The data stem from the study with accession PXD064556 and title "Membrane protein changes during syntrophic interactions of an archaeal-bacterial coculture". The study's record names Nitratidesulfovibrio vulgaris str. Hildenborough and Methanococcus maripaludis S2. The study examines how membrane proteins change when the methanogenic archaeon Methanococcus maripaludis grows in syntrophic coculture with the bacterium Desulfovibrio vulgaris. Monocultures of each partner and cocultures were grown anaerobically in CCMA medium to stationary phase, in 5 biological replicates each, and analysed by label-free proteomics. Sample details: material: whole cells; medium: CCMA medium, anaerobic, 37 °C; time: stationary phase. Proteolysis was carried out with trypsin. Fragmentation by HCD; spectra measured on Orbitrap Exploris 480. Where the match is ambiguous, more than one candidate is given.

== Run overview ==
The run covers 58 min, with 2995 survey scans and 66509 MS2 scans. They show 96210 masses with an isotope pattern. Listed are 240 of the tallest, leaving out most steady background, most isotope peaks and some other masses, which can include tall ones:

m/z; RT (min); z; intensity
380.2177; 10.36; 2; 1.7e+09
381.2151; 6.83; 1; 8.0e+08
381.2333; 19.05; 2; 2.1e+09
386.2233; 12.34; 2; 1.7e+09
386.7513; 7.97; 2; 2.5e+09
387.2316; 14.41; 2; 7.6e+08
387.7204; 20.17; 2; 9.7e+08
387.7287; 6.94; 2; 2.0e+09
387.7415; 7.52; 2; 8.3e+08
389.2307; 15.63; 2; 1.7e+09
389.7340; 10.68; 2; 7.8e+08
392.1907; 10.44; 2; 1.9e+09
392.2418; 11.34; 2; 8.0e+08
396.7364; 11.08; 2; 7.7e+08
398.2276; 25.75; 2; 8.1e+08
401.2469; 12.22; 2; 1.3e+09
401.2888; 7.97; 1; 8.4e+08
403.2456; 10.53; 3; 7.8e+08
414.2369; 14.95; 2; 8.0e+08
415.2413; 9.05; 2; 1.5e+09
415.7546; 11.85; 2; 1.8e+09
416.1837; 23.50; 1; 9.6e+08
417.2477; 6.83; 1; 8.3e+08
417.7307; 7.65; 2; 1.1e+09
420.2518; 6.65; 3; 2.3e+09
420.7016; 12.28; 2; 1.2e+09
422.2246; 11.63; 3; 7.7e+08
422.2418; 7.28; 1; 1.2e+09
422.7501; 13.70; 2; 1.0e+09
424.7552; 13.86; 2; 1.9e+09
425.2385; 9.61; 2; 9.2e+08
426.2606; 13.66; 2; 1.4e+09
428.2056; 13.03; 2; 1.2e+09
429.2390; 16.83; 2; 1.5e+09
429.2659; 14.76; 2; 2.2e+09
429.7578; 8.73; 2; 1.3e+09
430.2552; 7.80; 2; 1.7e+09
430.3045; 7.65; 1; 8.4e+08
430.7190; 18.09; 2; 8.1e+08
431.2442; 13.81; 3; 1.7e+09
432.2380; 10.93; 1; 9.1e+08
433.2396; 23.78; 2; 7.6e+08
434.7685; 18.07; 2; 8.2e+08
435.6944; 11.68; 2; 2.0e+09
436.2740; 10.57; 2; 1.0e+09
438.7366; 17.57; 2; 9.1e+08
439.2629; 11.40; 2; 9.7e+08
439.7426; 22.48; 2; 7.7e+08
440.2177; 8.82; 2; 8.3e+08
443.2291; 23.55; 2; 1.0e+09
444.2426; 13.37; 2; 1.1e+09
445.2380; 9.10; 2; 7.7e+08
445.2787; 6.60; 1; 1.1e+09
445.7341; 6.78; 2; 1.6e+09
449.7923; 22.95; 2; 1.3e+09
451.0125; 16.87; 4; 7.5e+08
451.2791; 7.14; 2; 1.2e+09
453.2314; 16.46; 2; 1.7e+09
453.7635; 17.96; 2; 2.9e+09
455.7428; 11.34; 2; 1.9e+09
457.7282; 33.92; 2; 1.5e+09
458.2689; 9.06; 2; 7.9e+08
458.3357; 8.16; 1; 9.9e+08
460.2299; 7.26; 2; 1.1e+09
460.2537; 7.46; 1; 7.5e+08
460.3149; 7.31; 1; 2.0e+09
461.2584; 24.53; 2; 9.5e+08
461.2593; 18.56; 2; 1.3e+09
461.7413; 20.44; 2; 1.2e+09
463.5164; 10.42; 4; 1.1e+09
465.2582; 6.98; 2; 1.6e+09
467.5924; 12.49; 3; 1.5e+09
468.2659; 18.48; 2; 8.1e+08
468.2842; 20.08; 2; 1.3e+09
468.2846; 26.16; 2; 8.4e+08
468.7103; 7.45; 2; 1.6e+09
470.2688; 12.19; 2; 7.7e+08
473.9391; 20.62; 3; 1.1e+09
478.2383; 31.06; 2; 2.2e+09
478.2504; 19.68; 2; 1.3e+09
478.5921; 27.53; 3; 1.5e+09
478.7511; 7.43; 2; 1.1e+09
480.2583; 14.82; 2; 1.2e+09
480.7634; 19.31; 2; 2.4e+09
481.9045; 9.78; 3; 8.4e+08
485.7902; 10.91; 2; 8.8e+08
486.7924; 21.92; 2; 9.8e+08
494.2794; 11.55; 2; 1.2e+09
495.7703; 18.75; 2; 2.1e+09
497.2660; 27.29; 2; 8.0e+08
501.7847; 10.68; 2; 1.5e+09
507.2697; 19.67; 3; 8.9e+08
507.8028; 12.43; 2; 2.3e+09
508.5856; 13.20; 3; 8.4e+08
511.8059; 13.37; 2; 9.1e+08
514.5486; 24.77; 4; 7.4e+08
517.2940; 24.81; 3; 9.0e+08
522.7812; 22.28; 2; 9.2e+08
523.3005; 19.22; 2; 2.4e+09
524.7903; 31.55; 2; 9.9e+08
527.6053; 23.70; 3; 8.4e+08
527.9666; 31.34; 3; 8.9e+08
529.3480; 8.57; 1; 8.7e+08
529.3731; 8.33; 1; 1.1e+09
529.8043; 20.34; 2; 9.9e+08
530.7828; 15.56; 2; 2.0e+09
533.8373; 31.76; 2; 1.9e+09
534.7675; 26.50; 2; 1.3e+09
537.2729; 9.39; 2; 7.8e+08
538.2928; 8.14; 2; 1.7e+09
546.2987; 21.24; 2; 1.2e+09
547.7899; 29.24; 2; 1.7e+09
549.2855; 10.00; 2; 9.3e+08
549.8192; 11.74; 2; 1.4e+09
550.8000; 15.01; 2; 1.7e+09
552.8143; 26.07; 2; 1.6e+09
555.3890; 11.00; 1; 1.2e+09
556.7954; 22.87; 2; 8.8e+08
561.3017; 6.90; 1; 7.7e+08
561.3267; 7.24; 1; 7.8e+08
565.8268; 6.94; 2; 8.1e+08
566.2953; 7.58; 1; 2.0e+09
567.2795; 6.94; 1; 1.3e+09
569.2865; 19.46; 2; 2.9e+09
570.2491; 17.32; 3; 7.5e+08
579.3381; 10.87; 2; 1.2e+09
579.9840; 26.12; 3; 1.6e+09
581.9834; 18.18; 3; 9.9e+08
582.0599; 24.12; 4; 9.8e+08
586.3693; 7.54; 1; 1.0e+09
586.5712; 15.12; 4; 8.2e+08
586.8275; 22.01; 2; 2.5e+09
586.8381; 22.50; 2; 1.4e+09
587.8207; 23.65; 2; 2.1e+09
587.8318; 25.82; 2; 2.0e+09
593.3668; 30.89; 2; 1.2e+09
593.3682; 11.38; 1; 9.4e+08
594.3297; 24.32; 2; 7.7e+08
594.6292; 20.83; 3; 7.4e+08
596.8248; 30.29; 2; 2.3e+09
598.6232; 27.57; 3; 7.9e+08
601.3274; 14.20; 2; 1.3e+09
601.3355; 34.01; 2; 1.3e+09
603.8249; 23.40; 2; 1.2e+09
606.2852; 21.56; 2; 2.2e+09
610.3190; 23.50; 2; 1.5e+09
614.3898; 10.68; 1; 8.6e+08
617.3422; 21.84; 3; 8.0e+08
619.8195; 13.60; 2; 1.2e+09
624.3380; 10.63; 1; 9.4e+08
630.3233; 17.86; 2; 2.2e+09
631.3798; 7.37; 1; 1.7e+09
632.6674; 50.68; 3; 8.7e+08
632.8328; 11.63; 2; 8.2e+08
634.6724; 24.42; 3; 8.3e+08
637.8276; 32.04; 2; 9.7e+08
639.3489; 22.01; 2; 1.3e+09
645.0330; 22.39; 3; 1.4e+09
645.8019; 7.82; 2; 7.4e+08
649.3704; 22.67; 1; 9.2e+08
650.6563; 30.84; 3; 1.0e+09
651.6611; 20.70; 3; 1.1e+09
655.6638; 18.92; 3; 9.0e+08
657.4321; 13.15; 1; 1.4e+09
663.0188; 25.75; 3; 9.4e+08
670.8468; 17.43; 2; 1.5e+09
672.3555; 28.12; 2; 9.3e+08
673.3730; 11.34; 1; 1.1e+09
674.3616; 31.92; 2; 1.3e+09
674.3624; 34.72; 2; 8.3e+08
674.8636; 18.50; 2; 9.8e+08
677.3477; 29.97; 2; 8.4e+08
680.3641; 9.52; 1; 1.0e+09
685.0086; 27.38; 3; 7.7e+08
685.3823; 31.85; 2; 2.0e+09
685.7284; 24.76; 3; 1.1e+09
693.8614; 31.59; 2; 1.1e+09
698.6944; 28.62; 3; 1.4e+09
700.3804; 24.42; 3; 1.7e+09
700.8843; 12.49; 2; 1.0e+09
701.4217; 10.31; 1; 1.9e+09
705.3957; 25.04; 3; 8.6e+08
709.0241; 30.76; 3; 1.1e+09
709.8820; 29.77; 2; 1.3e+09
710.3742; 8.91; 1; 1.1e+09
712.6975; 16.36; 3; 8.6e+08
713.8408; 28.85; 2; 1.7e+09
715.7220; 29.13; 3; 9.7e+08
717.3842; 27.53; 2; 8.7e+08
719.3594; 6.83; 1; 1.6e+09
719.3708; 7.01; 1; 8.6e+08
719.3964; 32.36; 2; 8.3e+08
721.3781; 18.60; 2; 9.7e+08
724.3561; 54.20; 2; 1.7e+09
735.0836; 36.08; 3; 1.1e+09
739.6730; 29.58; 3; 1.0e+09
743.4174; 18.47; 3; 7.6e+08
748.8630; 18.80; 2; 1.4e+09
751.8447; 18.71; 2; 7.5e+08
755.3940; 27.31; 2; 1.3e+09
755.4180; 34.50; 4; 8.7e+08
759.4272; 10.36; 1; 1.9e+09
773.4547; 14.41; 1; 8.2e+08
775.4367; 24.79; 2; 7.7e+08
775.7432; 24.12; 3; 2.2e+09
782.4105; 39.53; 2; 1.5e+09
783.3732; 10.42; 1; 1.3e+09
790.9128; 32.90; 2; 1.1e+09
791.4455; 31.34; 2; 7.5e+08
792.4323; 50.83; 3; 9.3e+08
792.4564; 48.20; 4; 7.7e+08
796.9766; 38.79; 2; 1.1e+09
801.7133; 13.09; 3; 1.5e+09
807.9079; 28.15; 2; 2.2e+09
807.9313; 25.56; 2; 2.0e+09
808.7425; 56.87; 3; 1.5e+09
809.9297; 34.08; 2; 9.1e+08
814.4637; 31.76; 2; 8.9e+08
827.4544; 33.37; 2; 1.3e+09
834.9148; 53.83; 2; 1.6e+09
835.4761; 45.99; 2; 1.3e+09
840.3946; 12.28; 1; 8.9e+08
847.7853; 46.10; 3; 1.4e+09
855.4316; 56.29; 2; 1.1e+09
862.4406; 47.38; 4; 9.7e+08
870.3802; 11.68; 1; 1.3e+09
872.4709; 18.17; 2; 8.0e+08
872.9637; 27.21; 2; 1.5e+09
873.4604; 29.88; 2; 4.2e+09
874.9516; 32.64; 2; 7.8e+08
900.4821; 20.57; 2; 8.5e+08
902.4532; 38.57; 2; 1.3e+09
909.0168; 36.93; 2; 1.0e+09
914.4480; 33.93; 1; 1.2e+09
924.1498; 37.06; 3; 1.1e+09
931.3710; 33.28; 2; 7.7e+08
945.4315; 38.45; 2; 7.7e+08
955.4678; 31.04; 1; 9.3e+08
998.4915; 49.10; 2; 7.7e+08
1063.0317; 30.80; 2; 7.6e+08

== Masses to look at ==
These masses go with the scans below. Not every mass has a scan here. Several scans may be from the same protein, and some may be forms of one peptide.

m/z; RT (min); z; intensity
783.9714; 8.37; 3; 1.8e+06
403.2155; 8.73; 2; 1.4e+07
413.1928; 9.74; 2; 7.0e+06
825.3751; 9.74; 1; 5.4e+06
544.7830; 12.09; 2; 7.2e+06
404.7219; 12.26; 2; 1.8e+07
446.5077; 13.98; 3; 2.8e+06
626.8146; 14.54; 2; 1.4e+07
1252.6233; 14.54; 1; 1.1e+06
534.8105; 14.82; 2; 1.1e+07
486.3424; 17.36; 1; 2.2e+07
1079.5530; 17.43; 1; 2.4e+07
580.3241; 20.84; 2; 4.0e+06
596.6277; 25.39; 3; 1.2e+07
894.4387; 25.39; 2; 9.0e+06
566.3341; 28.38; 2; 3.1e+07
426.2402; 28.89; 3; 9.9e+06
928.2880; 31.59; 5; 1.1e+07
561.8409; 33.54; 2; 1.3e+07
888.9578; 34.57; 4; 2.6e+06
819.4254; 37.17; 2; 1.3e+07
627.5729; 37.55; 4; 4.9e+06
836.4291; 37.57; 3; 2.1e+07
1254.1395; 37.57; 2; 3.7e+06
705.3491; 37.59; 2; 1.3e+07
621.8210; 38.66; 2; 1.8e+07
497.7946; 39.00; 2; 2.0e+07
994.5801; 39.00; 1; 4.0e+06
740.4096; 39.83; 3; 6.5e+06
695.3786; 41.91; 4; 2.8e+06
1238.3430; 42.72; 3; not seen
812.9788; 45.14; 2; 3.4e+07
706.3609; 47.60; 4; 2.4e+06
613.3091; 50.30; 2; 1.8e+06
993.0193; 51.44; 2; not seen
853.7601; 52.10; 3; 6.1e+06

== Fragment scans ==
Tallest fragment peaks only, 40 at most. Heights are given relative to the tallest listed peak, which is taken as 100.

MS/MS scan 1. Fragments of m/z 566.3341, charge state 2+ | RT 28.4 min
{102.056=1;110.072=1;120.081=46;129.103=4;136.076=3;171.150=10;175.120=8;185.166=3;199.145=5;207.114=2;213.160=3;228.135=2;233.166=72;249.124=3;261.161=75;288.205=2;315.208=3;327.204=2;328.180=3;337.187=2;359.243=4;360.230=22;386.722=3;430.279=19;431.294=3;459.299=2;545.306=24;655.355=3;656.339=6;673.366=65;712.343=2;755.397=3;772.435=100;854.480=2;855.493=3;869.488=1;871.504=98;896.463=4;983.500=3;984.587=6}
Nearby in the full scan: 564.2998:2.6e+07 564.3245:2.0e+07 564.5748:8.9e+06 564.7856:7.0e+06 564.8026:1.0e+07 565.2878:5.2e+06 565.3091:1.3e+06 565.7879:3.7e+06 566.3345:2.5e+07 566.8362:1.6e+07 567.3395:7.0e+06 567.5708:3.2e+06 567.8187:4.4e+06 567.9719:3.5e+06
Fragment annotation: 120.081 -> imm. F, 171.150 -> int VV-28, 175.120 -> y1, 185.166 -> int LV-28, 199.145 -> int VV, 213.160 -> int LV, 228.135 -> int VQ, 233.166 -> a2, 261.161 -> b2, 288.205 -> y2, 327.204 -> int VVQ, 328.180 -> y6-18^2, 337.187 -> y6^2, 359.243 -> y3, 360.230 -> b3, 386.722 -> y7^2, 430.279 -> y4, 459.299 -> b4, 545.306 -> y5, 655.355 -> y6-18, 656.339 -> y6-17, 673.366 -> y6, 772.435 -> y7, 854.480 -> y8-17, 871.504 -> y8, 984.587 -> y9
Match: FLVVQDAALR
How sure: secure
Protein: Nitroreductase family protein (DVU_3136, Q726H2, Nitratidesulfovibrio vulgaris)

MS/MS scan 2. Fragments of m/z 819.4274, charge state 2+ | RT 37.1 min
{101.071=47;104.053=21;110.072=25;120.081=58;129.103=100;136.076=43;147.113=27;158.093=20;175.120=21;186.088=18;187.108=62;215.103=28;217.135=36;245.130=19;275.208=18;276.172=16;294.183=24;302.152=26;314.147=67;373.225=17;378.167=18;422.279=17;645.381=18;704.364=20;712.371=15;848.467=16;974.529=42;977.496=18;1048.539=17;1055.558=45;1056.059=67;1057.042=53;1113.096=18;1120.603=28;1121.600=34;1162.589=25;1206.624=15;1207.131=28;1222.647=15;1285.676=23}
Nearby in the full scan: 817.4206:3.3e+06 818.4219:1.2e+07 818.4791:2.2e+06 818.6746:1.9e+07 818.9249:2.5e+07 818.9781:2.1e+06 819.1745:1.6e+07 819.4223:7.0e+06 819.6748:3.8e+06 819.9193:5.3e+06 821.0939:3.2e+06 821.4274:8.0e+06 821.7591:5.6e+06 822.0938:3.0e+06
Fragment annotation: 110.072 -> imm. H, 120.081 -> imm. F, 129.103 -> y1-18, 147.113 -> y1, 187.108 -> a2, 215.103 -> b2, 276.172 -> y2-18, 294.183 -> y2, 645.381 -> y5, 712.371 -> y12^2, 974.529 -> y8, 1121.600 -> y9, 1222.647 -> y10
Match: DVSNTFSELHTIFK
How sure: probable
Protein: Methyl-accepting chemotaxis protein (MCP) (MMP0929, Q6LYQ9, Methanococcus maripaludis)

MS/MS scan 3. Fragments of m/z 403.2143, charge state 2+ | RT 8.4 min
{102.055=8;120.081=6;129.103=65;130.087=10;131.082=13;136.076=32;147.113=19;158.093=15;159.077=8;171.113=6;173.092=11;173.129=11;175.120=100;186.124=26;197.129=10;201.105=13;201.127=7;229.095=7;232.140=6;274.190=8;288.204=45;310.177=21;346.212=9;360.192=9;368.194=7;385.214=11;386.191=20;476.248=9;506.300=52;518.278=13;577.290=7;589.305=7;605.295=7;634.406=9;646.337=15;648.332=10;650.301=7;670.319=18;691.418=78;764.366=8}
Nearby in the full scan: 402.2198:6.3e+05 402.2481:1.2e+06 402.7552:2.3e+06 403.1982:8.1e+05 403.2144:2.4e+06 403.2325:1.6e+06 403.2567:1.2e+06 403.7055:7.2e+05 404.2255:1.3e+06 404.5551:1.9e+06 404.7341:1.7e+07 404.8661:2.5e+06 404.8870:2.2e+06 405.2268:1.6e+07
Fragment annotation: no ion series assigned
Match: no confident match

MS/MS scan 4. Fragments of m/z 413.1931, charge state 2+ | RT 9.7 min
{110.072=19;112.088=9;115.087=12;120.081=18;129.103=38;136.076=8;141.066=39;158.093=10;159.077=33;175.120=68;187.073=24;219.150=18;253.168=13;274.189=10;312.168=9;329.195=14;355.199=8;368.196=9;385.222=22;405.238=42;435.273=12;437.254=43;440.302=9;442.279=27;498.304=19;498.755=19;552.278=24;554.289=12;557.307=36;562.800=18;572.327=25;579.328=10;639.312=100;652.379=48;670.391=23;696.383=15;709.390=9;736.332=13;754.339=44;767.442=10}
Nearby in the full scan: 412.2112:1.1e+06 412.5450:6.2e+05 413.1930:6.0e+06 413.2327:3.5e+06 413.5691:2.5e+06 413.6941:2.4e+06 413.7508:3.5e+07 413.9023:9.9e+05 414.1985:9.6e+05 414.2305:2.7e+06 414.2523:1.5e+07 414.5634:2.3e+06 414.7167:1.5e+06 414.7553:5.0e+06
Fragment annotation: 112.088 -> imm. R-17, 136.076 -> imm. Y, 158.093 -> y1-17, 159.077 -> a2, 175.120 -> y1, 187.073 -> b2, 274.189 -> y2, 437.254 -> y3, 552.278 -> y4, 639.312 -> y5, 736.332 -> y6-18, 754.339 -> y6
Match: ADSDYVR
How sure: secure
Protein: Nitroreductase family protein (DVU_3136, Q726H2, Nitratidesulfovibrio vulgaris)
Probable second peptide in the scan: IRDIPGR (2+, m/z 413.75): 329.195 -> y3, 385.222 -> b3, 442.279 -> y4, 498.304 -> b4, 557.307 -> y5, 652.379 -> b6

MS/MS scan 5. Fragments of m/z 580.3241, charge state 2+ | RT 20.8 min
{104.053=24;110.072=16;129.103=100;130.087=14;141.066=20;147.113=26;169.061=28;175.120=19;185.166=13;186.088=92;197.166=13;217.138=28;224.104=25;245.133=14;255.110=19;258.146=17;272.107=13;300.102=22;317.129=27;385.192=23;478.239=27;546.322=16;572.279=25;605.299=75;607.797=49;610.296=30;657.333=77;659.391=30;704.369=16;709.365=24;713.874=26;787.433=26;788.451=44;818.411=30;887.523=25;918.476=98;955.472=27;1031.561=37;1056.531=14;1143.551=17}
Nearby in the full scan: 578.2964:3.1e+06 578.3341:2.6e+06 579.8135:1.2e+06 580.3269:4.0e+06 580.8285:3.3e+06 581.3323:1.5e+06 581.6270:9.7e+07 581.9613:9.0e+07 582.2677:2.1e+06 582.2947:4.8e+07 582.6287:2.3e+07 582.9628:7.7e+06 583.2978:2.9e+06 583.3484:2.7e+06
Fragment annotation: 129.103 -> y1-18, 130.087 -> y1-17, 147.113 -> y1, 255.110 -> b3-18, 546.322 -> y5, 788.451 -> y7, 887.523 -> y8
Match: NGTVELLNTAK
How sure: uncertain
Could also be: NGTVEILNTAK - uncertain
These differ only by I and L, which have the same mass.
Protein: Conserved hypothetical archaeal protein (MMP0535, Q6LZT8, Methanococcus maripaludis)

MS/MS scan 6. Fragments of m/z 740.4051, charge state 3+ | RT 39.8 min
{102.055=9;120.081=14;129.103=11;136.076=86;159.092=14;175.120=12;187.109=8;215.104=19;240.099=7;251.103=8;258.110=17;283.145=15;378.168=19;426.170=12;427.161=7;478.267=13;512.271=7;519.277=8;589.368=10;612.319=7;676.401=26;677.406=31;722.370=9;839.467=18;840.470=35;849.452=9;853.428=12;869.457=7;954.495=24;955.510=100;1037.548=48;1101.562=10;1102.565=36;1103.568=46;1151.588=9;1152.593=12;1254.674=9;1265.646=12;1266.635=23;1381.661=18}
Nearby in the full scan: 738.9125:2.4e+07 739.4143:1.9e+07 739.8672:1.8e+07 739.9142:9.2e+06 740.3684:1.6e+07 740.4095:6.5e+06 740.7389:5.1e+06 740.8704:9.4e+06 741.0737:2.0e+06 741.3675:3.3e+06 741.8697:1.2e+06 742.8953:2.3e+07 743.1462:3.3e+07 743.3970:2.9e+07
Fragment annotation: 102.055 -> imm. E, 175.120 -> y1, 478.267 -> y9^2, 512.271 -> b10^2, 853.428 -> b8, 1151.588 -> b12, 1152.593 -> b12 iso1
Match: HGIEAMTIIGAGLPEEGLAAIR
How sure: uncertain
Protein: HDIG domain protein (DVU_2058, Q72AD9, Nitratidesulfovibrio vulgaris), if the peptide is right
Probable second peptide in the scan: VDYFDYSSLLTR (2+, m/z 739.87): 215.104 -> b2, 378.168 -> b3, 589.368 -> y5, 676.401 -> y6, 839.467 -> y7, 954.495 -> y8, 1101.562 -> y9

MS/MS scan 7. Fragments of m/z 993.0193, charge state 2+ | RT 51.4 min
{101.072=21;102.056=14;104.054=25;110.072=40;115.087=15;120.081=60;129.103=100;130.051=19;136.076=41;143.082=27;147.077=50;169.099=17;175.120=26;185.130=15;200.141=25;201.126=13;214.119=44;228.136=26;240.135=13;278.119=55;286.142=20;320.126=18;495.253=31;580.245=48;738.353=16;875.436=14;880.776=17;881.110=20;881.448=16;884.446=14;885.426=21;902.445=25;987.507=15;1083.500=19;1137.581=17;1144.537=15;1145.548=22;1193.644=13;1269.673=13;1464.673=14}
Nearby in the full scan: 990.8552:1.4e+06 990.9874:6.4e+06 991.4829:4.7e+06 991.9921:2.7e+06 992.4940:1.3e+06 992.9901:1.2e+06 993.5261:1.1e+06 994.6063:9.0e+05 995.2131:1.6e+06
Fragment annotation: no ion series assigned
Match: no confident match

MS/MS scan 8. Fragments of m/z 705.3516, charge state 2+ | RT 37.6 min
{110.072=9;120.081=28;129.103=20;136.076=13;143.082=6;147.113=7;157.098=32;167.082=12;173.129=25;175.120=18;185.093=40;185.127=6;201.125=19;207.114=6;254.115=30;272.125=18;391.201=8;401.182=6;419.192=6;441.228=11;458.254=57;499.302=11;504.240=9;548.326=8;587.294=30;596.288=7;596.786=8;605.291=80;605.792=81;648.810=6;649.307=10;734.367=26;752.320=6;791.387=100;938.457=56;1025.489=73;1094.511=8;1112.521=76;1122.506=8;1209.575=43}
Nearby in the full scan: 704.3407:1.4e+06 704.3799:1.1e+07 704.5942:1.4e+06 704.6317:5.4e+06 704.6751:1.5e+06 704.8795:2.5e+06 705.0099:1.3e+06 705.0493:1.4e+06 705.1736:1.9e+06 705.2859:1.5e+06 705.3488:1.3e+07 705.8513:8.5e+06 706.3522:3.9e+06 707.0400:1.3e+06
Fragment annotation: 120.081 -> imm. F, 157.098 -> int SP-28, 167.082 -> int SP-18, 173.129 -> a2, 175.120 -> y1, 185.093 -> int SP, 201.125 -> b2, 254.115 -> int SPS-18, 272.125 -> int SPS, 419.192 -> int PSSF, 441.228 -> y3-17, 458.254 -> y3, 504.240 -> y8-18^2, 587.294 -> y4, 596.288 -> y10-18^2, 596.786 -> y10-18^2 iso1, 605.291 -> y10^2, 605.792 -> y10^2 iso1, 648.810 -> y11^2, 649.307 -> y11^2 iso1, 734.367 -> y5, 791.387 -> y6, 938.457 -> y7, 1025.489 -> y8, 1094.511 -> y9-18, 1112.521 -> y9, 1209.575 -> y10
Match: LSPSSFGFEPWR
How sure: secure
Protein: Nitroreductase family protein (DVU_3136, Q726H2, Nitratidesulfovibrio vulgaris)

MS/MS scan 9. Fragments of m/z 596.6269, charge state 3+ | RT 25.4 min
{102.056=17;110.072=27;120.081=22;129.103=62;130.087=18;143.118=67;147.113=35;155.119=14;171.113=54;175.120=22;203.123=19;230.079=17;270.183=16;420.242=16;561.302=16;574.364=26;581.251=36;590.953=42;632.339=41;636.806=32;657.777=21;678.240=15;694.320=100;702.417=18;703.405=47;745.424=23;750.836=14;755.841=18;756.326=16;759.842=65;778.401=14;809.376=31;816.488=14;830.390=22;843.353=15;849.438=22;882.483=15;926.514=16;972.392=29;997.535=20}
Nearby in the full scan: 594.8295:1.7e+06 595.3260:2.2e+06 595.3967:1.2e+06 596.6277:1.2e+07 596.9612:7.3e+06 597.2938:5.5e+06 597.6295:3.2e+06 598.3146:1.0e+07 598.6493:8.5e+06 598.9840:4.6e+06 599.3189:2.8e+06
Fragment annotation: 102.056 -> imm. E, 129.103 -> y1-18, 130.087 -> y1-17, 147.113 -> y1, 574.364 -> y6, 590.953 -> precursor-17^3, 703.405 -> y7, 816.488 -> y8, 843.353 -> b8, 972.392 -> b9
Match: NKPDTGDDELEAALTAK
How sure: probable
Protein: AAA ATPase (DVU_2024, Q72AH1, Nitratidesulfovibrio vulgaris)

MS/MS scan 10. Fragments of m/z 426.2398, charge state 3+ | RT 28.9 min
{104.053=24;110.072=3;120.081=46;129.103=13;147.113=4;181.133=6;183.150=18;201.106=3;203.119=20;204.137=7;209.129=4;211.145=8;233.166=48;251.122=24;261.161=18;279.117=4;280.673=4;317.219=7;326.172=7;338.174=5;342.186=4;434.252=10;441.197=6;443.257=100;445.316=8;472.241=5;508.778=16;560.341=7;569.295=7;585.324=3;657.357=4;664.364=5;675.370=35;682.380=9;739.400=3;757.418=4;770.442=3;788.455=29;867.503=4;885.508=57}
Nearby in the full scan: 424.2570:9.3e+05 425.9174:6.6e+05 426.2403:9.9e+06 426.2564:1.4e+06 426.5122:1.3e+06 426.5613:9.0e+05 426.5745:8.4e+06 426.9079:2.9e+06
Fragment annotation: 104.053 -> imm. M, 120.081 -> imm. F, 129.103 -> y1-18, 147.113 -> y1, 183.150 -> int PL-28, 204.137 -> y2, 211.145 -> int PL, 233.166 -> a2, 251.122 -> int FM-28, 261.161 -> b2, 279.117 -> int FM, 280.673 -> y5^2, 317.219 -> y3, 326.172 -> int PLD, 342.186 -> int MPL, 434.252 -> y8-18^2, 441.197 -> int PLDD, 443.257 -> y8^2, 445.316 -> y4, 472.241 -> b8-17^2, 508.778 -> y9^2, 560.341 -> y5, 569.295 -> int PLDDK, 657.357 -> y6-18, 675.370 -> y6, 682.380 -> int PLDDKL, 770.442 -> y7-18, 788.455 -> y7, 867.503 -> y8-18, 885.508 -> y8
Match: LFMPLDDKLGK
How sure: secure
Protein: AAA ATPase (DVU_2024, Q72AH1, Nitratidesulfovibrio vulgaris)

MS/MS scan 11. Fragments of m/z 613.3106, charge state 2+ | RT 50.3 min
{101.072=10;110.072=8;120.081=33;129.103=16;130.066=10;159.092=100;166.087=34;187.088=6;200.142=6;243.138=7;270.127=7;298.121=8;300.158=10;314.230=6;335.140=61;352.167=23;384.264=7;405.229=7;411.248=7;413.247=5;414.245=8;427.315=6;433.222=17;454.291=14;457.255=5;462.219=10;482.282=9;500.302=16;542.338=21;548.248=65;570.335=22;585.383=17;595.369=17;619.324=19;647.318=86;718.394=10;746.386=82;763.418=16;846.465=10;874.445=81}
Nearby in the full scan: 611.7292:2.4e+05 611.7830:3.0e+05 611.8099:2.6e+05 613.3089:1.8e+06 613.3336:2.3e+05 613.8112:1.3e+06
Fragment annotation: 101.072 -> imm. Q, 110.072 -> imm. H, 120.081 -> imm. F, 159.092 -> imm. W, 166.087 -> y1, 352.167 -> y2, 405.229 -> a4, 433.222 -> b4, 548.248 -> b5, 619.324 -> a6, 647.318 -> b6, 718.394 -> a7, 746.386 -> b7, 874.445 -> b8
Match: (-17.03)-QALHDVVQWF
How sure: secure
Protein: Nitroreductase family protein (DVU_3136, Q726H2, Nitratidesulfovibrio vulgaris)

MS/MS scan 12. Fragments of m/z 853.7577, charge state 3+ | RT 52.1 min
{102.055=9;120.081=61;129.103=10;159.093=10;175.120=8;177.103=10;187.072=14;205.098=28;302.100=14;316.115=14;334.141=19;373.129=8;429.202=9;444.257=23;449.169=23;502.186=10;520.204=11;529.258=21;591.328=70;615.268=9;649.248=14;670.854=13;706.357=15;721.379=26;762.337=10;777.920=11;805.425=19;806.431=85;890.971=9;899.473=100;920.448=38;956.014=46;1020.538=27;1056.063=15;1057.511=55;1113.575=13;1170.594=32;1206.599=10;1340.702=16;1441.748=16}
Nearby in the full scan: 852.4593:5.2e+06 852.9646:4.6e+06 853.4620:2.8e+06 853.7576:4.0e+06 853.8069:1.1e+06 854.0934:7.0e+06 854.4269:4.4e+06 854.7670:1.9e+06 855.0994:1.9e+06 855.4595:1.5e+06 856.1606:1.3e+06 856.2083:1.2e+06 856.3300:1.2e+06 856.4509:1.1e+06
Fragment annotation: 102.055 -> imm. E, 120.081 -> imm. F, 159.093 -> imm. W, 175.120 -> y1, 177.103 -> a2, 187.072 -> int GE, 205.098 -> b2, 302.100 -> int GED, 316.115 -> int EDA, 334.141 -> b3, 429.202 -> int DAEL, 444.257 -> y4, 449.169 -> b4, 520.204 -> b5, 529.258 -> y9^2, 591.328 -> y5, 649.248 -> b6, 670.854 -> y12^2, 706.357 -> y6, 721.379 -> y13^2, 762.337 -> b7, 777.920 -> y14^2, 805.425 -> y7, 806.431 -> y15^2, 899.473 -> y16^2, 920.448 -> y8, 956.014 -> y17^2, 1020.538 -> y18^2, 1056.063 -> y19^2, 1057.511 -> y9, 1113.575 -> y20^2, 1170.594 -> y10, 1206.599 -> y22^2, 1340.702 -> y12, 1441.748 -> y13
Match: FGEDAELWGLTGLLHDVDFPATR
How sure: secure
Protein: HDIG domain protein (DVU_2058, Q72AD9, Nitratidesulfovibrio vulgaris)

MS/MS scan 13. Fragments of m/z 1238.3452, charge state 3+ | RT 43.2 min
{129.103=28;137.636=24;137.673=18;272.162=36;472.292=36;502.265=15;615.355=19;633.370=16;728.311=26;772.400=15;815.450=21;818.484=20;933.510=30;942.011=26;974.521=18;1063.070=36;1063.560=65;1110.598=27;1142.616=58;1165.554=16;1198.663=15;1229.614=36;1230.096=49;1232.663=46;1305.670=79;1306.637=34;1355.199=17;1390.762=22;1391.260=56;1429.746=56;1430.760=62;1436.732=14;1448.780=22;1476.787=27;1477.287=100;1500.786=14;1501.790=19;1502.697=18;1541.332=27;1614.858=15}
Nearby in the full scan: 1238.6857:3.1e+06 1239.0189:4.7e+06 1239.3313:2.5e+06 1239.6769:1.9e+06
Fragment annotation: no ion series assigned
Match: none found

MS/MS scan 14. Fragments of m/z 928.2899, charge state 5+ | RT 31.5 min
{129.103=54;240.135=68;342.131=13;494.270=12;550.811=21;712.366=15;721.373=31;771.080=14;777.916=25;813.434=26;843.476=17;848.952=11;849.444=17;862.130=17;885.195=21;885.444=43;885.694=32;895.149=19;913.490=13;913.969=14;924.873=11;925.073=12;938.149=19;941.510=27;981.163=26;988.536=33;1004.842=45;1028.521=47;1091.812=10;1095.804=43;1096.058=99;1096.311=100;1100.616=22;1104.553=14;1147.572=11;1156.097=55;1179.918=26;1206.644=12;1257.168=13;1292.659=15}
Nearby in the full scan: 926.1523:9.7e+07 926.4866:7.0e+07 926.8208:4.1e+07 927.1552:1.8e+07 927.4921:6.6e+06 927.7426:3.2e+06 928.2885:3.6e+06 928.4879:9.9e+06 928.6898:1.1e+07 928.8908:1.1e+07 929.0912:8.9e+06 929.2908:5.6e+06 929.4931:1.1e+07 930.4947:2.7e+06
Fragment annotation: no ion series assigned
Match: no confident match

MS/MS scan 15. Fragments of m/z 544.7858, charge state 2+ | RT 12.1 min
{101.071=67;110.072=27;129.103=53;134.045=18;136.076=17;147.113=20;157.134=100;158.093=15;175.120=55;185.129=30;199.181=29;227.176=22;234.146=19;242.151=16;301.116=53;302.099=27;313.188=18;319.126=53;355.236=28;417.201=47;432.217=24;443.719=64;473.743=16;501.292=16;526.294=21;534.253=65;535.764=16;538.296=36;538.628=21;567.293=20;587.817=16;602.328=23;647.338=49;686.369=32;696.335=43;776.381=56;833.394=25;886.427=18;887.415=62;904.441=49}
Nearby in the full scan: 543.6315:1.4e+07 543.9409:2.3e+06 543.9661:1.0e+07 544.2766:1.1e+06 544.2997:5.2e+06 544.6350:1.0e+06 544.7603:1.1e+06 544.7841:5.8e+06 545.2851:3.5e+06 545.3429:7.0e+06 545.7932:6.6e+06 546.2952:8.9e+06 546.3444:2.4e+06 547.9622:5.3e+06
Fragment annotation: 101.071 -> imm. Q, 129.103 -> y1-18, 147.113 -> y1, 157.134 -> a2, 185.129 -> b2, 234.146 -> y2, 242.151 -> int IQ, 301.116 -> int GNE, 313.188 -> b3, 443.719 -> y8-18^2, 534.253 -> y5, 647.338 -> y6, 776.381 -> y7, 886.427 -> y8-18, 887.415 -> y8-17, 904.441 -> y8
Match: AIQELGNESK
How sure: secure
Protein: Methyl-accepting chemotaxis protein (MCP) (MMP0929, Q6LYQ9, Methanococcus maripaludis)

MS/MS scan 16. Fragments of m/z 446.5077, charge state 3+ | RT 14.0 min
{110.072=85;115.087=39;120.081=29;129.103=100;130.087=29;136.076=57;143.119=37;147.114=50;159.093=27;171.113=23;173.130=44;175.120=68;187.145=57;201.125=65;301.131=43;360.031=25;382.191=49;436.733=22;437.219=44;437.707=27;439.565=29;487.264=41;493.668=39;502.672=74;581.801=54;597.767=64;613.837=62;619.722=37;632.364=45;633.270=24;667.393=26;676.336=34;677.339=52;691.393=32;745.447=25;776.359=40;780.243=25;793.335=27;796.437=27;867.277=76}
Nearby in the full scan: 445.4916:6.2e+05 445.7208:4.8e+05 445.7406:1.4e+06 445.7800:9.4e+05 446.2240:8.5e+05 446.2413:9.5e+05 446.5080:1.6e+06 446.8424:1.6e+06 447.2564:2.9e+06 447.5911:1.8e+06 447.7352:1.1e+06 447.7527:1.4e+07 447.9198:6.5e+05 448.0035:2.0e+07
Fragment annotation: no ion series assigned
Match: no confident match

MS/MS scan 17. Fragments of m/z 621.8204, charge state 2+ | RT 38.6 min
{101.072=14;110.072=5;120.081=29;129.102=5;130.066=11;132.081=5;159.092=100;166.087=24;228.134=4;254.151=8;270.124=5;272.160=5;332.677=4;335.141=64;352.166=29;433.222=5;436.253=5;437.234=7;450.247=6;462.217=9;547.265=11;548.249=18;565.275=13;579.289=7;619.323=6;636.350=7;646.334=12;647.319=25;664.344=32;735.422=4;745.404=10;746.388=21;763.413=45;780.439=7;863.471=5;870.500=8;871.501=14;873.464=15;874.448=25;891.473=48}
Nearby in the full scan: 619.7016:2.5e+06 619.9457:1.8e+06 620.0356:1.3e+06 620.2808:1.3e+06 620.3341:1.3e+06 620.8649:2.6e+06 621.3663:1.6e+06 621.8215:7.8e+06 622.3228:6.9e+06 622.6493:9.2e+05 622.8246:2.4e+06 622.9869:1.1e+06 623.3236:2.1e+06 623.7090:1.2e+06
Relative to scan 11, this peptide measures about 17.02 Da heavier. Recurring here: that scan's y1 and y2. Moved by the same mass: that scan's b4 to 450.247, b5 to 565.275, b6 to 664.344, b7 to 763.413, b8 to 891.473.
Fragment annotation: 101.072 -> a1, 110.072 -> imm. H, 120.081 -> imm. F, 159.092 -> imm. W, 166.087 -> y1, 228.134 -> int VQ, 332.677 -> b6^2, 352.166 -> y2, 433.222 -> b4-17, 437.234 -> b8-18^2, 450.247 -> b4, 462.217 -> y3-18, 547.265 -> b5-18, 548.249 -> b5-17, 565.275 -> b5, 579.289 -> y4, 636.350 -> a6, 646.334 -> b6-18, 647.319 -> b6-17, 664.344 -> b6, 735.422 -> a7, 745.404 -> b7-18, 746.388 -> b7-17, 763.413 -> b7, 863.471 -> a8, 873.464 -> b8-18, 874.448 -> b8-17, 891.473 -> b8
Match: QALHDVVQWF
How sure: secure
Protein: Nitroreductase family protein (DVU_3136, Q726H2, Nitratidesulfovibrio vulgaris)

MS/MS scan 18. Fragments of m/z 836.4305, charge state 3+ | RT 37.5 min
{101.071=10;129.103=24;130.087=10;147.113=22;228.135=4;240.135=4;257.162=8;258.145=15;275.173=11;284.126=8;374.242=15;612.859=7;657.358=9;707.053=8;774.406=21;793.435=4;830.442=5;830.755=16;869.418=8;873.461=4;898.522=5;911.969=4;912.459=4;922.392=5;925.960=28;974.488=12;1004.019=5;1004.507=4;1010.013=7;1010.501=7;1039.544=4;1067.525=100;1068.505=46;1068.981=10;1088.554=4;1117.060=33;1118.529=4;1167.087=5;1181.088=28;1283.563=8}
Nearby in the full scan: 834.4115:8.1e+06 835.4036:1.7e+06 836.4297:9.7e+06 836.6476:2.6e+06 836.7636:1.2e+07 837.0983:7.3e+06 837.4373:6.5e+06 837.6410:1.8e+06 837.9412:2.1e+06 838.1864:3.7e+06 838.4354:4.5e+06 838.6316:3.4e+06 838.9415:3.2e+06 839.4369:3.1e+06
Fragment annotation: 101.071 -> imm. Q, 129.103 -> y1-18, 130.087 -> y1-17, 147.113 -> y1, 228.135 -> int VQ, 257.162 -> y2-18, 258.145 -> y2-17, 275.173 -> y2, 284.126 -> int PAD, 374.242 -> y3, 612.859 -> y11^2, 657.358 -> y6, 774.406 -> y20^3, 793.435 -> y14^2, 830.755 -> precursor-17^3, 869.418 -> b15^2, 922.392 -> b8, 925.960 -> b16^2, 974.488 -> b17^2, 1010.013 -> b18^2, 1067.525 -> b19^2, 1117.060 -> b20^2, 1181.088 -> b21^2, 1283.563 -> b11
Match: ADSDYVRDFVDRVQALPADVQK
How sure: probable
Protein: Nitroreductase family protein (DVU_3136, Q726H2, Nitratidesulfovibrio vulgaris)

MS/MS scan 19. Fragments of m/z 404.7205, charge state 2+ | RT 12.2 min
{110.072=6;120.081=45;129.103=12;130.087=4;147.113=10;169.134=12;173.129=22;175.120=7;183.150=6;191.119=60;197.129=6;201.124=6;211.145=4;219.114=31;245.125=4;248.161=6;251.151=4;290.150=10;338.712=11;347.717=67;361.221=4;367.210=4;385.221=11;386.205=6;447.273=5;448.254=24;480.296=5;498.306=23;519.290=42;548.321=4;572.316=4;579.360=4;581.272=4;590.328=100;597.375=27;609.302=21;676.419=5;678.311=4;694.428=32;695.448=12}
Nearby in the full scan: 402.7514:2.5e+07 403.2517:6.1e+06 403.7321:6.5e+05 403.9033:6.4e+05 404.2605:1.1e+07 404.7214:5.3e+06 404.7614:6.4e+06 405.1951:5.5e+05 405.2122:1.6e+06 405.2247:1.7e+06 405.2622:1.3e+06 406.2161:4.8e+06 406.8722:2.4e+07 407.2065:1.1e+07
Fragment annotation: 120.081 -> imm. F, 175.120 -> y1, 191.119 -> a2, 219.114 -> b2, 245.125 -> y2-17, 290.150 -> b3, 361.221 -> y3, 448.254 -> y4, 519.290 -> y5, 572.316 -> y6-18, 590.328 -> y6
Match: AFAASVSR
How sure: secure
Protein: HDIG domain protein (DVU_2058, Q72AD9, Nitratidesulfovibrio vulgaris)
Probable second peptide in the scan: LPVLHTK (2+, m/z 404.26): 147.113 -> y1, 211.145 -> b2, 248.161 -> y2, 385.221 -> y3, 498.306 -> y4, 597.375 -> y5, 694.428 -> y6

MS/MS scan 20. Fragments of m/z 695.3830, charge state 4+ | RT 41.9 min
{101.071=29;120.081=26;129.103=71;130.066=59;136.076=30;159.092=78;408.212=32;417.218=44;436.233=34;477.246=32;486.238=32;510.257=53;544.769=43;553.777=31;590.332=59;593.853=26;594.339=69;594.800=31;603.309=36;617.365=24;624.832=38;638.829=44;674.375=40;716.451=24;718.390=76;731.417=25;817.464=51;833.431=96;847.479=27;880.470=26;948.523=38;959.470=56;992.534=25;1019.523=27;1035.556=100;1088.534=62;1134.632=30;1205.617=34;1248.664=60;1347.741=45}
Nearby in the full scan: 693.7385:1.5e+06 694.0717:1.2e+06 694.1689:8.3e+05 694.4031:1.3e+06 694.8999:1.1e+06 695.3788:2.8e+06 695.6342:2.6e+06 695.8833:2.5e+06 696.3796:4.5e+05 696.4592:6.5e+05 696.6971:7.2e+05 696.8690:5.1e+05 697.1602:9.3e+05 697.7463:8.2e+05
Fragment annotation: 101.071 -> imm. Q, 129.103 -> y1-18, 136.076 -> imm. Y, 477.246 -> b4, 590.332 -> b5, 617.365 -> y5, 624.832 -> y11^2, 674.375 -> y12^2, 718.390 -> b6, 817.464 -> b7, 847.479 -> y7, 880.470 -> y16^2, 948.523 -> y8, 1035.556 -> y9, 1134.632 -> y10, 1248.664 -> y11, 1347.741 -> y12
Match: KYNALQVTTNNAIVNVSTMVNDLKK
How sure: secure
Protein: Methyl-accepting chemotaxis protein (MCP) (MMP0929, Q6LYQ9, Methanococcus maripaludis)

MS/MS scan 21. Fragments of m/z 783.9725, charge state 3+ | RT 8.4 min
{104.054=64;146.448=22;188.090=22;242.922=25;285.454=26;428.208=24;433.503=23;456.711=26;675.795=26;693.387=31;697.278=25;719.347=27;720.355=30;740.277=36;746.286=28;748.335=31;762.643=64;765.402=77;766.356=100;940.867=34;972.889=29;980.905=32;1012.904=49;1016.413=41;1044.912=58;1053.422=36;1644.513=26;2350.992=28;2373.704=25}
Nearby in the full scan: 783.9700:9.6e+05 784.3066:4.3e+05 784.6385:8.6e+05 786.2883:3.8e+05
Fragment annotation: no ion series assigned
Match: not identified

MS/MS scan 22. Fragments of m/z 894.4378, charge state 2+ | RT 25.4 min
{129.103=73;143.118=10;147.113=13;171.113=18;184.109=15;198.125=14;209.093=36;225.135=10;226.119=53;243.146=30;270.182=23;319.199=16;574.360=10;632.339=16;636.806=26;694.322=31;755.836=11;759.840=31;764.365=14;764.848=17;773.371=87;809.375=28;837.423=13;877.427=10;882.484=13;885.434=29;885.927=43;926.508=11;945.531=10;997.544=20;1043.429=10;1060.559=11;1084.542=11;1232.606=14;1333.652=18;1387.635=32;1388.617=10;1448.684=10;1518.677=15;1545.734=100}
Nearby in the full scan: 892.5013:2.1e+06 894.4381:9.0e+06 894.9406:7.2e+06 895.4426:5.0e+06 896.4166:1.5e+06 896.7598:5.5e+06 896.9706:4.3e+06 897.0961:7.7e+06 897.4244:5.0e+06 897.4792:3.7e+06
Fragment annotation: 129.103 -> y1-18, 147.113 -> y1, 225.135 -> b2-18, 226.119 -> b2-17, 243.146 -> b2, 319.199 -> y3, 574.360 -> y6, 764.365 -> y15-18^2, 773.371 -> y15^2, 837.423 -> y16^2, 885.434 -> precursor-18^2, 885.927 -> precursor-17^2, 945.531 -> y9, 1060.559 -> y10, 1232.606 -> y12, 1333.652 -> y13, 1448.684 -> y14, 1545.734 -> y15
Match: NKPDTGDDELEAALTAK
How sure: secure
Protein: AAA ATPase (DVU_2024, Q72AH1, Nitratidesulfovibrio vulgaris)

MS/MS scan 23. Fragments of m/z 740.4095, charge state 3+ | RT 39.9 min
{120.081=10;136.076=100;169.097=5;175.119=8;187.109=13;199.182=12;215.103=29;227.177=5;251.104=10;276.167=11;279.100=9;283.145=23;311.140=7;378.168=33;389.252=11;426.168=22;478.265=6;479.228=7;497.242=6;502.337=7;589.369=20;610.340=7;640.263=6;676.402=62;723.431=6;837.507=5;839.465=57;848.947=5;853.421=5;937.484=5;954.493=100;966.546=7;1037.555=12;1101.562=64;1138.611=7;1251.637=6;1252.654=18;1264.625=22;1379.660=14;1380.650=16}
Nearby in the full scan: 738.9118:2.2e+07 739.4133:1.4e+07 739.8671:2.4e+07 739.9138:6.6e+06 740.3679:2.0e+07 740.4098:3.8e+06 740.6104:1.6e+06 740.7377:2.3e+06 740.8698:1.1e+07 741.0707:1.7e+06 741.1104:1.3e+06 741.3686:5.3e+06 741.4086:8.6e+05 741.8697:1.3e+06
Fragment annotation: 175.119 -> y1, 311.140 -> b6-18^2, 478.265 -> y9^2, 853.421 -> b8
Match: HGIEAMTIIGAGLPEEGLAAIR
How sure: uncertain
Protein: HDIG domain protein (DVU_2058, Q72AD9, Nitratidesulfovibrio vulgaris), if the peptide is right
Probable second peptide in the scan: VDYFDYSSLLTR (2+, m/z 739.87): 215.103 -> b2, 276.167 -> y2, 378.168 -> b3, 389.252 -> y3, 502.337 -> y4, 589.369 -> y5, 640.263 -> b5, 676.402 -> y6, 839.465 -> y7, 954.493 -> y8, 1101.562 -> y9, 1264.625 -> y10

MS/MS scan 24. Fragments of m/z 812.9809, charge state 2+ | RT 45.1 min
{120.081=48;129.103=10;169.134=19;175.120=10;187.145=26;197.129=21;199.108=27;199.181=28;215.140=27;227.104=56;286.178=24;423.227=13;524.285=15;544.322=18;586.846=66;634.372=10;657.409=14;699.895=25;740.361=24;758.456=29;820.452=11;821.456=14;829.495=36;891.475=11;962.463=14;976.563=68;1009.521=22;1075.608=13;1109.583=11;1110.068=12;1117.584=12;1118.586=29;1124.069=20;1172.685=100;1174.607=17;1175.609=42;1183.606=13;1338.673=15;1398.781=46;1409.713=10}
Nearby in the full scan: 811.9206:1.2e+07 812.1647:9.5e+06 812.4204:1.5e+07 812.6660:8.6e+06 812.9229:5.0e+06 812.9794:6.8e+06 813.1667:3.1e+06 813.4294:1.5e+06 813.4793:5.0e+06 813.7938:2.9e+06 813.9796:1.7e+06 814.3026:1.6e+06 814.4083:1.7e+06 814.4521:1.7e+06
Fragment annotation: 120.081 -> imm. F, 169.134 -> int PV-28, 175.120 -> y1, 197.129 -> int PV, 199.108 -> int PE-28, 199.181 -> a2, 227.104 -> int PE, 423.227 -> int PEPV, 544.322 -> y5, 586.846 -> y11^2, 657.409 -> y6, 699.895 -> y13^2, 758.456 -> y7, 829.495 -> y8, 976.563 -> y9, 1172.685 -> y11, 1398.781 -> y13
Match: IIPEPVFATILQAGR
How sure: secure
Protein: Nitroreductase family protein (DVU_3136, Q726H2, Nitratidesulfovibrio vulgaris)
Probable second peptide in the scan: TLAYGPEAWFGAALR (2+, m/z 811.92): 215.140 -> b2, 286.178 -> b3, 634.372 -> y6, 820.452 -> y7, 1117.584 -> y10, 1174.607 -> y11

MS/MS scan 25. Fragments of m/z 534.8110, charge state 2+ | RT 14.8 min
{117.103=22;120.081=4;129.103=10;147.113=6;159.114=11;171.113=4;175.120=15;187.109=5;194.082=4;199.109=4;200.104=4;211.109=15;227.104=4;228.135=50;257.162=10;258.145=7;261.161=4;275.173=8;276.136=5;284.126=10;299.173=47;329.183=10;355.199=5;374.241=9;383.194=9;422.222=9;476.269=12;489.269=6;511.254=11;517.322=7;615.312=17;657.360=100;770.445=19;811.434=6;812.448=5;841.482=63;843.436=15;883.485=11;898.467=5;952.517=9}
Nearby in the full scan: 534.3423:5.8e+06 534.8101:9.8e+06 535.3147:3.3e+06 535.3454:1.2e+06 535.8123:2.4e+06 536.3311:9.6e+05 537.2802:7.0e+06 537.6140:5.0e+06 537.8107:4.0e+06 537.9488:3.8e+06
Compared with scan 18, this peptide measures about 1438.66 Da lighter. The peaks in common include that scan's y1, y2, y3 and y6.
Fragment annotation: 129.103 -> y1-18, 147.113 -> y1, 200.104 -> int QA, 211.109 -> b2-17, 228.135 -> b2, 257.162 -> y2-18, 258.145 -> y2-17, 275.173 -> y2, 284.126 -> int PAD, 299.173 -> b3, 329.183 -> y6^2, 374.241 -> y3, 383.194 -> int PADV, 476.269 -> y9-18^2, 489.269 -> y4, 511.254 -> int PADVQ, 657.360 -> y6, 770.445 -> y7, 841.482 -> y8, 952.517 -> y9-17
Match: VQALPADVQK
How sure: secure
Protein: Nitroreductase family protein (DVU_3136, Q726H2, Nitratidesulfovibrio vulgaris)
Probable second peptide in the scan: VASPVPVEDR (2+, m/z 534.79): 171.113 -> b2, 175.120 -> y1, 355.199 -> b4, 615.312 -> y5, 811.434 -> y7, 898.467 -> y8

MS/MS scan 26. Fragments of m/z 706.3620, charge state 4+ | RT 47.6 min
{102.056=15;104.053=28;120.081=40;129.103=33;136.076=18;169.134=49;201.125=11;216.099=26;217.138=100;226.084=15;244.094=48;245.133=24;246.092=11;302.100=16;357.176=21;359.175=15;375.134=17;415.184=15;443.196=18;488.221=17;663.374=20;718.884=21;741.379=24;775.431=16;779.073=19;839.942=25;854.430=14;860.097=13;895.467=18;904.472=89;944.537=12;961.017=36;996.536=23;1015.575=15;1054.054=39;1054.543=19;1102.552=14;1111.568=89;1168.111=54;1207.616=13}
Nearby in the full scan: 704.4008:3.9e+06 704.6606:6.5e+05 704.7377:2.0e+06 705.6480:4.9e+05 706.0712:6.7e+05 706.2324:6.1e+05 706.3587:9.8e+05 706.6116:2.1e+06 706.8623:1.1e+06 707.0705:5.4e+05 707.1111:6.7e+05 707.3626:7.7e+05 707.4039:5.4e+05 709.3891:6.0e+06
Fragment annotation: 102.056 -> imm. E, 104.053 -> imm. M, 129.103 -> y1-18, 201.125 -> int IS, 216.099 -> int NE-28, 217.138 -> a2, 226.084 -> int NE-18, 244.094 -> int NE, 245.133 -> b2, 246.092 -> int MN, 302.100 -> int DDA, 359.175 -> b3, 375.134 -> int MNE, 415.184 -> int IDDA, 488.221 -> b4, 663.374 -> y6, 718.884 -> y13^2, 741.379 -> y20^3, 775.431 -> y14^2, 779.073 -> y21^3, 839.942 -> y15^2, 860.097 -> y23^3, 895.467 -> y16-18^2, 904.472 -> y16^2, 961.017 -> y17^2, 996.536 -> y18^2, 1054.054 -> y19^2, 1102.552 -> y20-18^2, 1111.568 -> y20^2, 1168.111 -> y21^2, 1207.616 -> y11
Match: IMNEIDDAIEEITKSSEQISKDVSK
How sure: secure
Protein: Methyl-accepting chemotaxis protein (MCP) (MMP0929, Q6LYQ9, Methanococcus maripaludis)

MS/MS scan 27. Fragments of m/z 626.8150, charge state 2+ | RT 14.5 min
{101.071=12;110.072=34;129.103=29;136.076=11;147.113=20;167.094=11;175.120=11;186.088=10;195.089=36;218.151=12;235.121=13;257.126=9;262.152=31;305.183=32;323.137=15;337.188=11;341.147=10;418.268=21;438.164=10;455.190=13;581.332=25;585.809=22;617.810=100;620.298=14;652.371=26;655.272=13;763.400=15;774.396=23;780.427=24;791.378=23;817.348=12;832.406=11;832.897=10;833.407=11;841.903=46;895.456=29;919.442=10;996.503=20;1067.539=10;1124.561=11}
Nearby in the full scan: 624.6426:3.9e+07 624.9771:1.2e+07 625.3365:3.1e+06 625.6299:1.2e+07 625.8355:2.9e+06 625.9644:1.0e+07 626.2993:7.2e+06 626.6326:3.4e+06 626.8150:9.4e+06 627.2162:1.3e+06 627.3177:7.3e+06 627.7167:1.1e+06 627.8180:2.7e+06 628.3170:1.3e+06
Fragment annotation: 101.071 -> a1, 129.103 -> y1-18, 136.076 -> imm. Y, 147.113 -> y1, 186.088 -> b2, 218.151 -> y2, 257.126 -> b3, 305.183 -> y3, 341.147 -> b4-17, 418.268 -> y4, 455.190 -> b5-18, 581.332 -> y5, 617.810 -> precursor-18^2, 652.371 -> y6, 655.272 -> b7-17, 763.400 -> y7-17, 780.427 -> y7, 817.348 -> b8-18, 895.456 -> y8, 996.503 -> y9, 1067.539 -> y10, 1124.561 -> y11
Match: QGATDQAYLSAK
How sure: secure
Protein: AAA ATPase (DVU_2024, Q72AH1, Nitratidesulfovibrio vulgaris)

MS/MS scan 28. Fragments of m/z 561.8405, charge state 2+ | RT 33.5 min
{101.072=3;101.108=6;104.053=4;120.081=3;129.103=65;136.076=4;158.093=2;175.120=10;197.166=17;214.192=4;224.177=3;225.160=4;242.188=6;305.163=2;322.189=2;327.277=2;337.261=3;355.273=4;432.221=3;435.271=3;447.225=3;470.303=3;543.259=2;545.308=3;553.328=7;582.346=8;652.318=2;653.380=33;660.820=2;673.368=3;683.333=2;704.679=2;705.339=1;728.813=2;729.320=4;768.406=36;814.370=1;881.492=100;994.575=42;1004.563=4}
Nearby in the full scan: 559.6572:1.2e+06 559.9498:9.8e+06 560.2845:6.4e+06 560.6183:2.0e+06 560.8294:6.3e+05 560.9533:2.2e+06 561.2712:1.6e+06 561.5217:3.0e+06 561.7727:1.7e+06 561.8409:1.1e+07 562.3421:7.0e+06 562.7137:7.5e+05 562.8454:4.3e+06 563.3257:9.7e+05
Fragment annotation: 101.108 -> a1, 120.081 -> imm. F, 158.093 -> y1-17, 175.120 -> y1, 214.192 -> a2, 224.177 -> b2-18, 225.160 -> b2-17, 242.188 -> b2, 305.163 -> y2-17, 322.189 -> y2, 327.277 -> a3, 337.261 -> b3-18, 355.273 -> b3, 435.271 -> y3, 447.225 -> int LDAF, 470.303 -> b4, 553.328 -> precursor-17^2, 582.346 -> y4, 653.380 -> y5, 768.406 -> y6, 881.492 -> y7, 994.575 -> y8
Match: KILDAFLFR
How sure: secure
Protein: Nitroreductase family protein (DVU_3136, Q726H2, Nitratidesulfovibrio vulgaris)

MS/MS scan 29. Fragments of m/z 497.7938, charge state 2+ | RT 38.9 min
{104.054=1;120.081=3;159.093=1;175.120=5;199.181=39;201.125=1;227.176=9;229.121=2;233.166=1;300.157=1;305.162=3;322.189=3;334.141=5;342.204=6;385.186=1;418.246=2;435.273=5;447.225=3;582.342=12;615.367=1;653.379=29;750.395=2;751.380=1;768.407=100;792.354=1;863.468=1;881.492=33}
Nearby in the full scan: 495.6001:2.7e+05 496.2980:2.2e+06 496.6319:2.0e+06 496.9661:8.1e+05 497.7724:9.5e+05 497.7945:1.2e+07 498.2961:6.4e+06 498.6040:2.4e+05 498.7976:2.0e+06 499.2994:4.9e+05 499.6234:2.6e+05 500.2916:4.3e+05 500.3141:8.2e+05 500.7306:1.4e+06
Compared with scan 28, this peptide measures about 128.09 Da lighter. Recurring here: that scan's y1, y2, y3, y4, y5, y6 and y7. Shifted by that mass: scan 28's b3 to 227.176 (b2 here), b4 to 342.204 (b3 here).
Fragment annotation: 120.081 -> imm. F, 175.120 -> y1, 199.181 -> a2, 201.125 -> int LD-28, 227.176 -> b2, 229.121 -> int LD, 300.157 -> int LDA, 305.162 -> y2-17, 322.189 -> y2, 334.141 -> int DAF, 342.204 -> b3, 418.246 -> y3-17, 435.273 -> y3, 447.225 -> int LDAF, 582.342 -> y4, 653.379 -> y5, 750.395 -> y6-18, 751.380 -> y6-17, 768.407 -> y6, 881.492 -> y7
Match: ILDAFLFR
How sure: secure
Protein: Nitroreductase family protein (DVU_3136, Q726H2, Nitratidesulfovibrio vulgaris)

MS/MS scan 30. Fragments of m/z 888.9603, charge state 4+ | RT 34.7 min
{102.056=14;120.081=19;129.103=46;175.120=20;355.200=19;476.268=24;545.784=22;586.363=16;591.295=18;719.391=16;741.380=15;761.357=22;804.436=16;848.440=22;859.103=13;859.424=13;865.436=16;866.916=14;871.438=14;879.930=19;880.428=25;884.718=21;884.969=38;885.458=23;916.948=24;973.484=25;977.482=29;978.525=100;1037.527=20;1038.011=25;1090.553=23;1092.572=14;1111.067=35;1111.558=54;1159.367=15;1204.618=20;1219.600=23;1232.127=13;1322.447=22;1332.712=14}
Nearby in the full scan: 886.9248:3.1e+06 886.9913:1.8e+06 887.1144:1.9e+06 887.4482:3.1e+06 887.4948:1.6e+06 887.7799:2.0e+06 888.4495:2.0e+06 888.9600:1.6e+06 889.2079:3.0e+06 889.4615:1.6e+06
Fragment annotation: 102.056 -> imm. E, 120.081 -> imm. F, 175.120 -> y1, 355.200 -> int PEK, 476.268 -> y4, 545.784 -> y9^2, 591.295 -> y5, 719.391 -> y6, 804.436 -> b13^2, 848.440 -> y7, 859.103 -> y21^3, 865.436 -> b7, 884.718 -> precursor-17^4, 884.969 -> precursor-17^4 iso1, 916.948 -> y15^2, 973.484 -> y16^2, 977.482 -> y8, 978.525 -> b8, 1037.527 -> y17^2, 1038.011 -> b17-17^2, 1090.553 -> y9, 1111.067 -> b18^2, 1204.618 -> b10, 1219.600 -> y10, 1232.127 -> b20^2, 1332.712 -> b11
Match: MFGYRPLIPEKFQIENQEIEIEEKDGMLR
How sure: secure
Protein: Conserved hypothetical archaeal protein (MMP0535, Q6LZT8, Methanococcus maripaludis)

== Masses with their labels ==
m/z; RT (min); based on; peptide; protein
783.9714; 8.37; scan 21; no label; -
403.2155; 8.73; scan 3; no label; -
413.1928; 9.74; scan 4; ADSDYVR; Nitroreductase family protein (Q726H2)
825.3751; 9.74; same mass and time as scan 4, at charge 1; ADSDYVR; Nitroreductase family protein (Q726H2)
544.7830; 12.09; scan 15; AIQELGNESK; Methyl-accepting chemotaxis protein (MCP) (Q6LYQ9)
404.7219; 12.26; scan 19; AFAASVSR; HDIG domain protein (Q72AD9)
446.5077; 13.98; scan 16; no label; -
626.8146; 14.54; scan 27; QGATDQAYLSAK; AAA ATPase (Q72AH1)
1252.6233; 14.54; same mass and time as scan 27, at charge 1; QGATDQAYLSAK; AAA ATPase (Q72AH1)
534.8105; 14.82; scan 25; VQALPADVQK; Nitroreductase family protein (Q726H2)
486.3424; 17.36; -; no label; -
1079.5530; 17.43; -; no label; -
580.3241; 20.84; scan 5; NGTVELLNTAK (I or L uncertain); Conserved hypothetical archaeal protein (Q6LZT8)
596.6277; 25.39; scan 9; NKPDTGDDELEAALTAK; AAA ATPase (Q72AH1)
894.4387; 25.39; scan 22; NKPDTGDDELEAALTAK; AAA ATPase (Q72AH1)
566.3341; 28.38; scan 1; FLVVQDAALR; Nitroreductase family protein (Q726H2)
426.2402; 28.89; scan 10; LFMPLDDKLGK; AAA ATPase (Q72AH1)
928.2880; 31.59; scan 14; no label; -
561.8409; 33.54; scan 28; KILDAFLFR; Nitroreductase family protein (Q726H2)
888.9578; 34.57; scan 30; MFGYRPLIPEKFQIENQEIEIEEKDGMLR; Conserved hypothetical archaeal protein (Q6LZT8)
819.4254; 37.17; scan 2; DVSNTFSELHTIFK; Methyl-accepting chemotaxis protein (MCP) (Q6LYQ9)
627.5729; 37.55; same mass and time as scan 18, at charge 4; ADSDYVRDFVDRVQALPADVQK; Nitroreductase family protein (Q726H2)
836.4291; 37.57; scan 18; ADSDYVRDFVDRVQALPADVQK; Nitroreductase family protein (Q726H2)
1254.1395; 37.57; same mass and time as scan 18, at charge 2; ADSDYVRDFVDRVQALPADVQK; Nitroreductase family protein (Q726H2)
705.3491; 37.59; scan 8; LSPSSFGFEPWR; Nitroreductase family protein (Q726H2)
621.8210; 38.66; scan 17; QALHDVVQWF; Nitroreductase family protein (Q726H2)
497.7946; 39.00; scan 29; ILDAFLFR; Nitroreductase family protein (Q726H2)
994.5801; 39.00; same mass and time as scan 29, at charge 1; ILDAFLFR; Nitroreductase family protein (Q726H2)
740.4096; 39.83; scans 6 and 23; HGIEAMTIIGAGLPEEGLAAIR (uncertain); HDIG domain protein (Q72AD9), if the peptide is right
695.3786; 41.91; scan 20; KYNALQVTTNNAIVNVSTMVNDLKK; Methyl-accepting chemotaxis protein (MCP) (Q6LYQ9)
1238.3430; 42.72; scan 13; no label; -
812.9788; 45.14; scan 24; IIPEPVFATILQAGR; Nitroreductase family protein (Q726H2)
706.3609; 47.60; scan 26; IMNEIDDAIEEITKSSEQISKDVSK; Methyl-accepting chemotaxis protein (MCP) (Q6LYQ9)
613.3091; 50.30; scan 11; (-17.03)-QALHDVVQWF; Nitroreductase family protein (Q726H2)
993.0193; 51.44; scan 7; no label; -
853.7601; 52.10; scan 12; FGEDAELWGLTGLLHDVDFPATR; HDIG domain protein (Q72AD9)

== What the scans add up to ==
- Scans 1, 4, 8, 11, 17, 18, 24, 25, 28 and 29: 9 peptides of Nitroreductase family protein (DVU_3136, Q726H2, Nitratidesulfovibrio vulgaris). These scans cover residues 4-12, 23-59, 92-113 and 209-218 of its 218 residues.
- Scans 2, 15, 20 and 26: 4 peptides of Methyl-accepting chemotaxis protein (MCP) (MMP0929, Q6LYQ9, Methanococcus maripaludis). These scans cover residues 124-137, 153-177, 283-292 and 451-475 of its 479 residues.
- Scans 5 and 30: 2 peptides of Conserved hypothetical archaeal protein (MMP0535, Q6LZT8, Methanococcus maripaludis). These scans cover residues 1-29 and 180-190 of its 212 residues.
- Scans 9, 10, 22 and 27: 3 peptides of AAA ATPase (DVU_2024, Q72AH1, Nitratidesulfovibrio vulgaris). These scans cover residues 54-70, 74-84 and 88-99 of its 354 residues.
- Scans 12 and 19: 2 peptides of HDIG domain protein (DVU_2058, Q72AD9, Nitratidesulfovibrio vulgaris). These scans cover residues 54-76 and 159-166 of its 203 residues. Scans 6 and 23 may belong here too.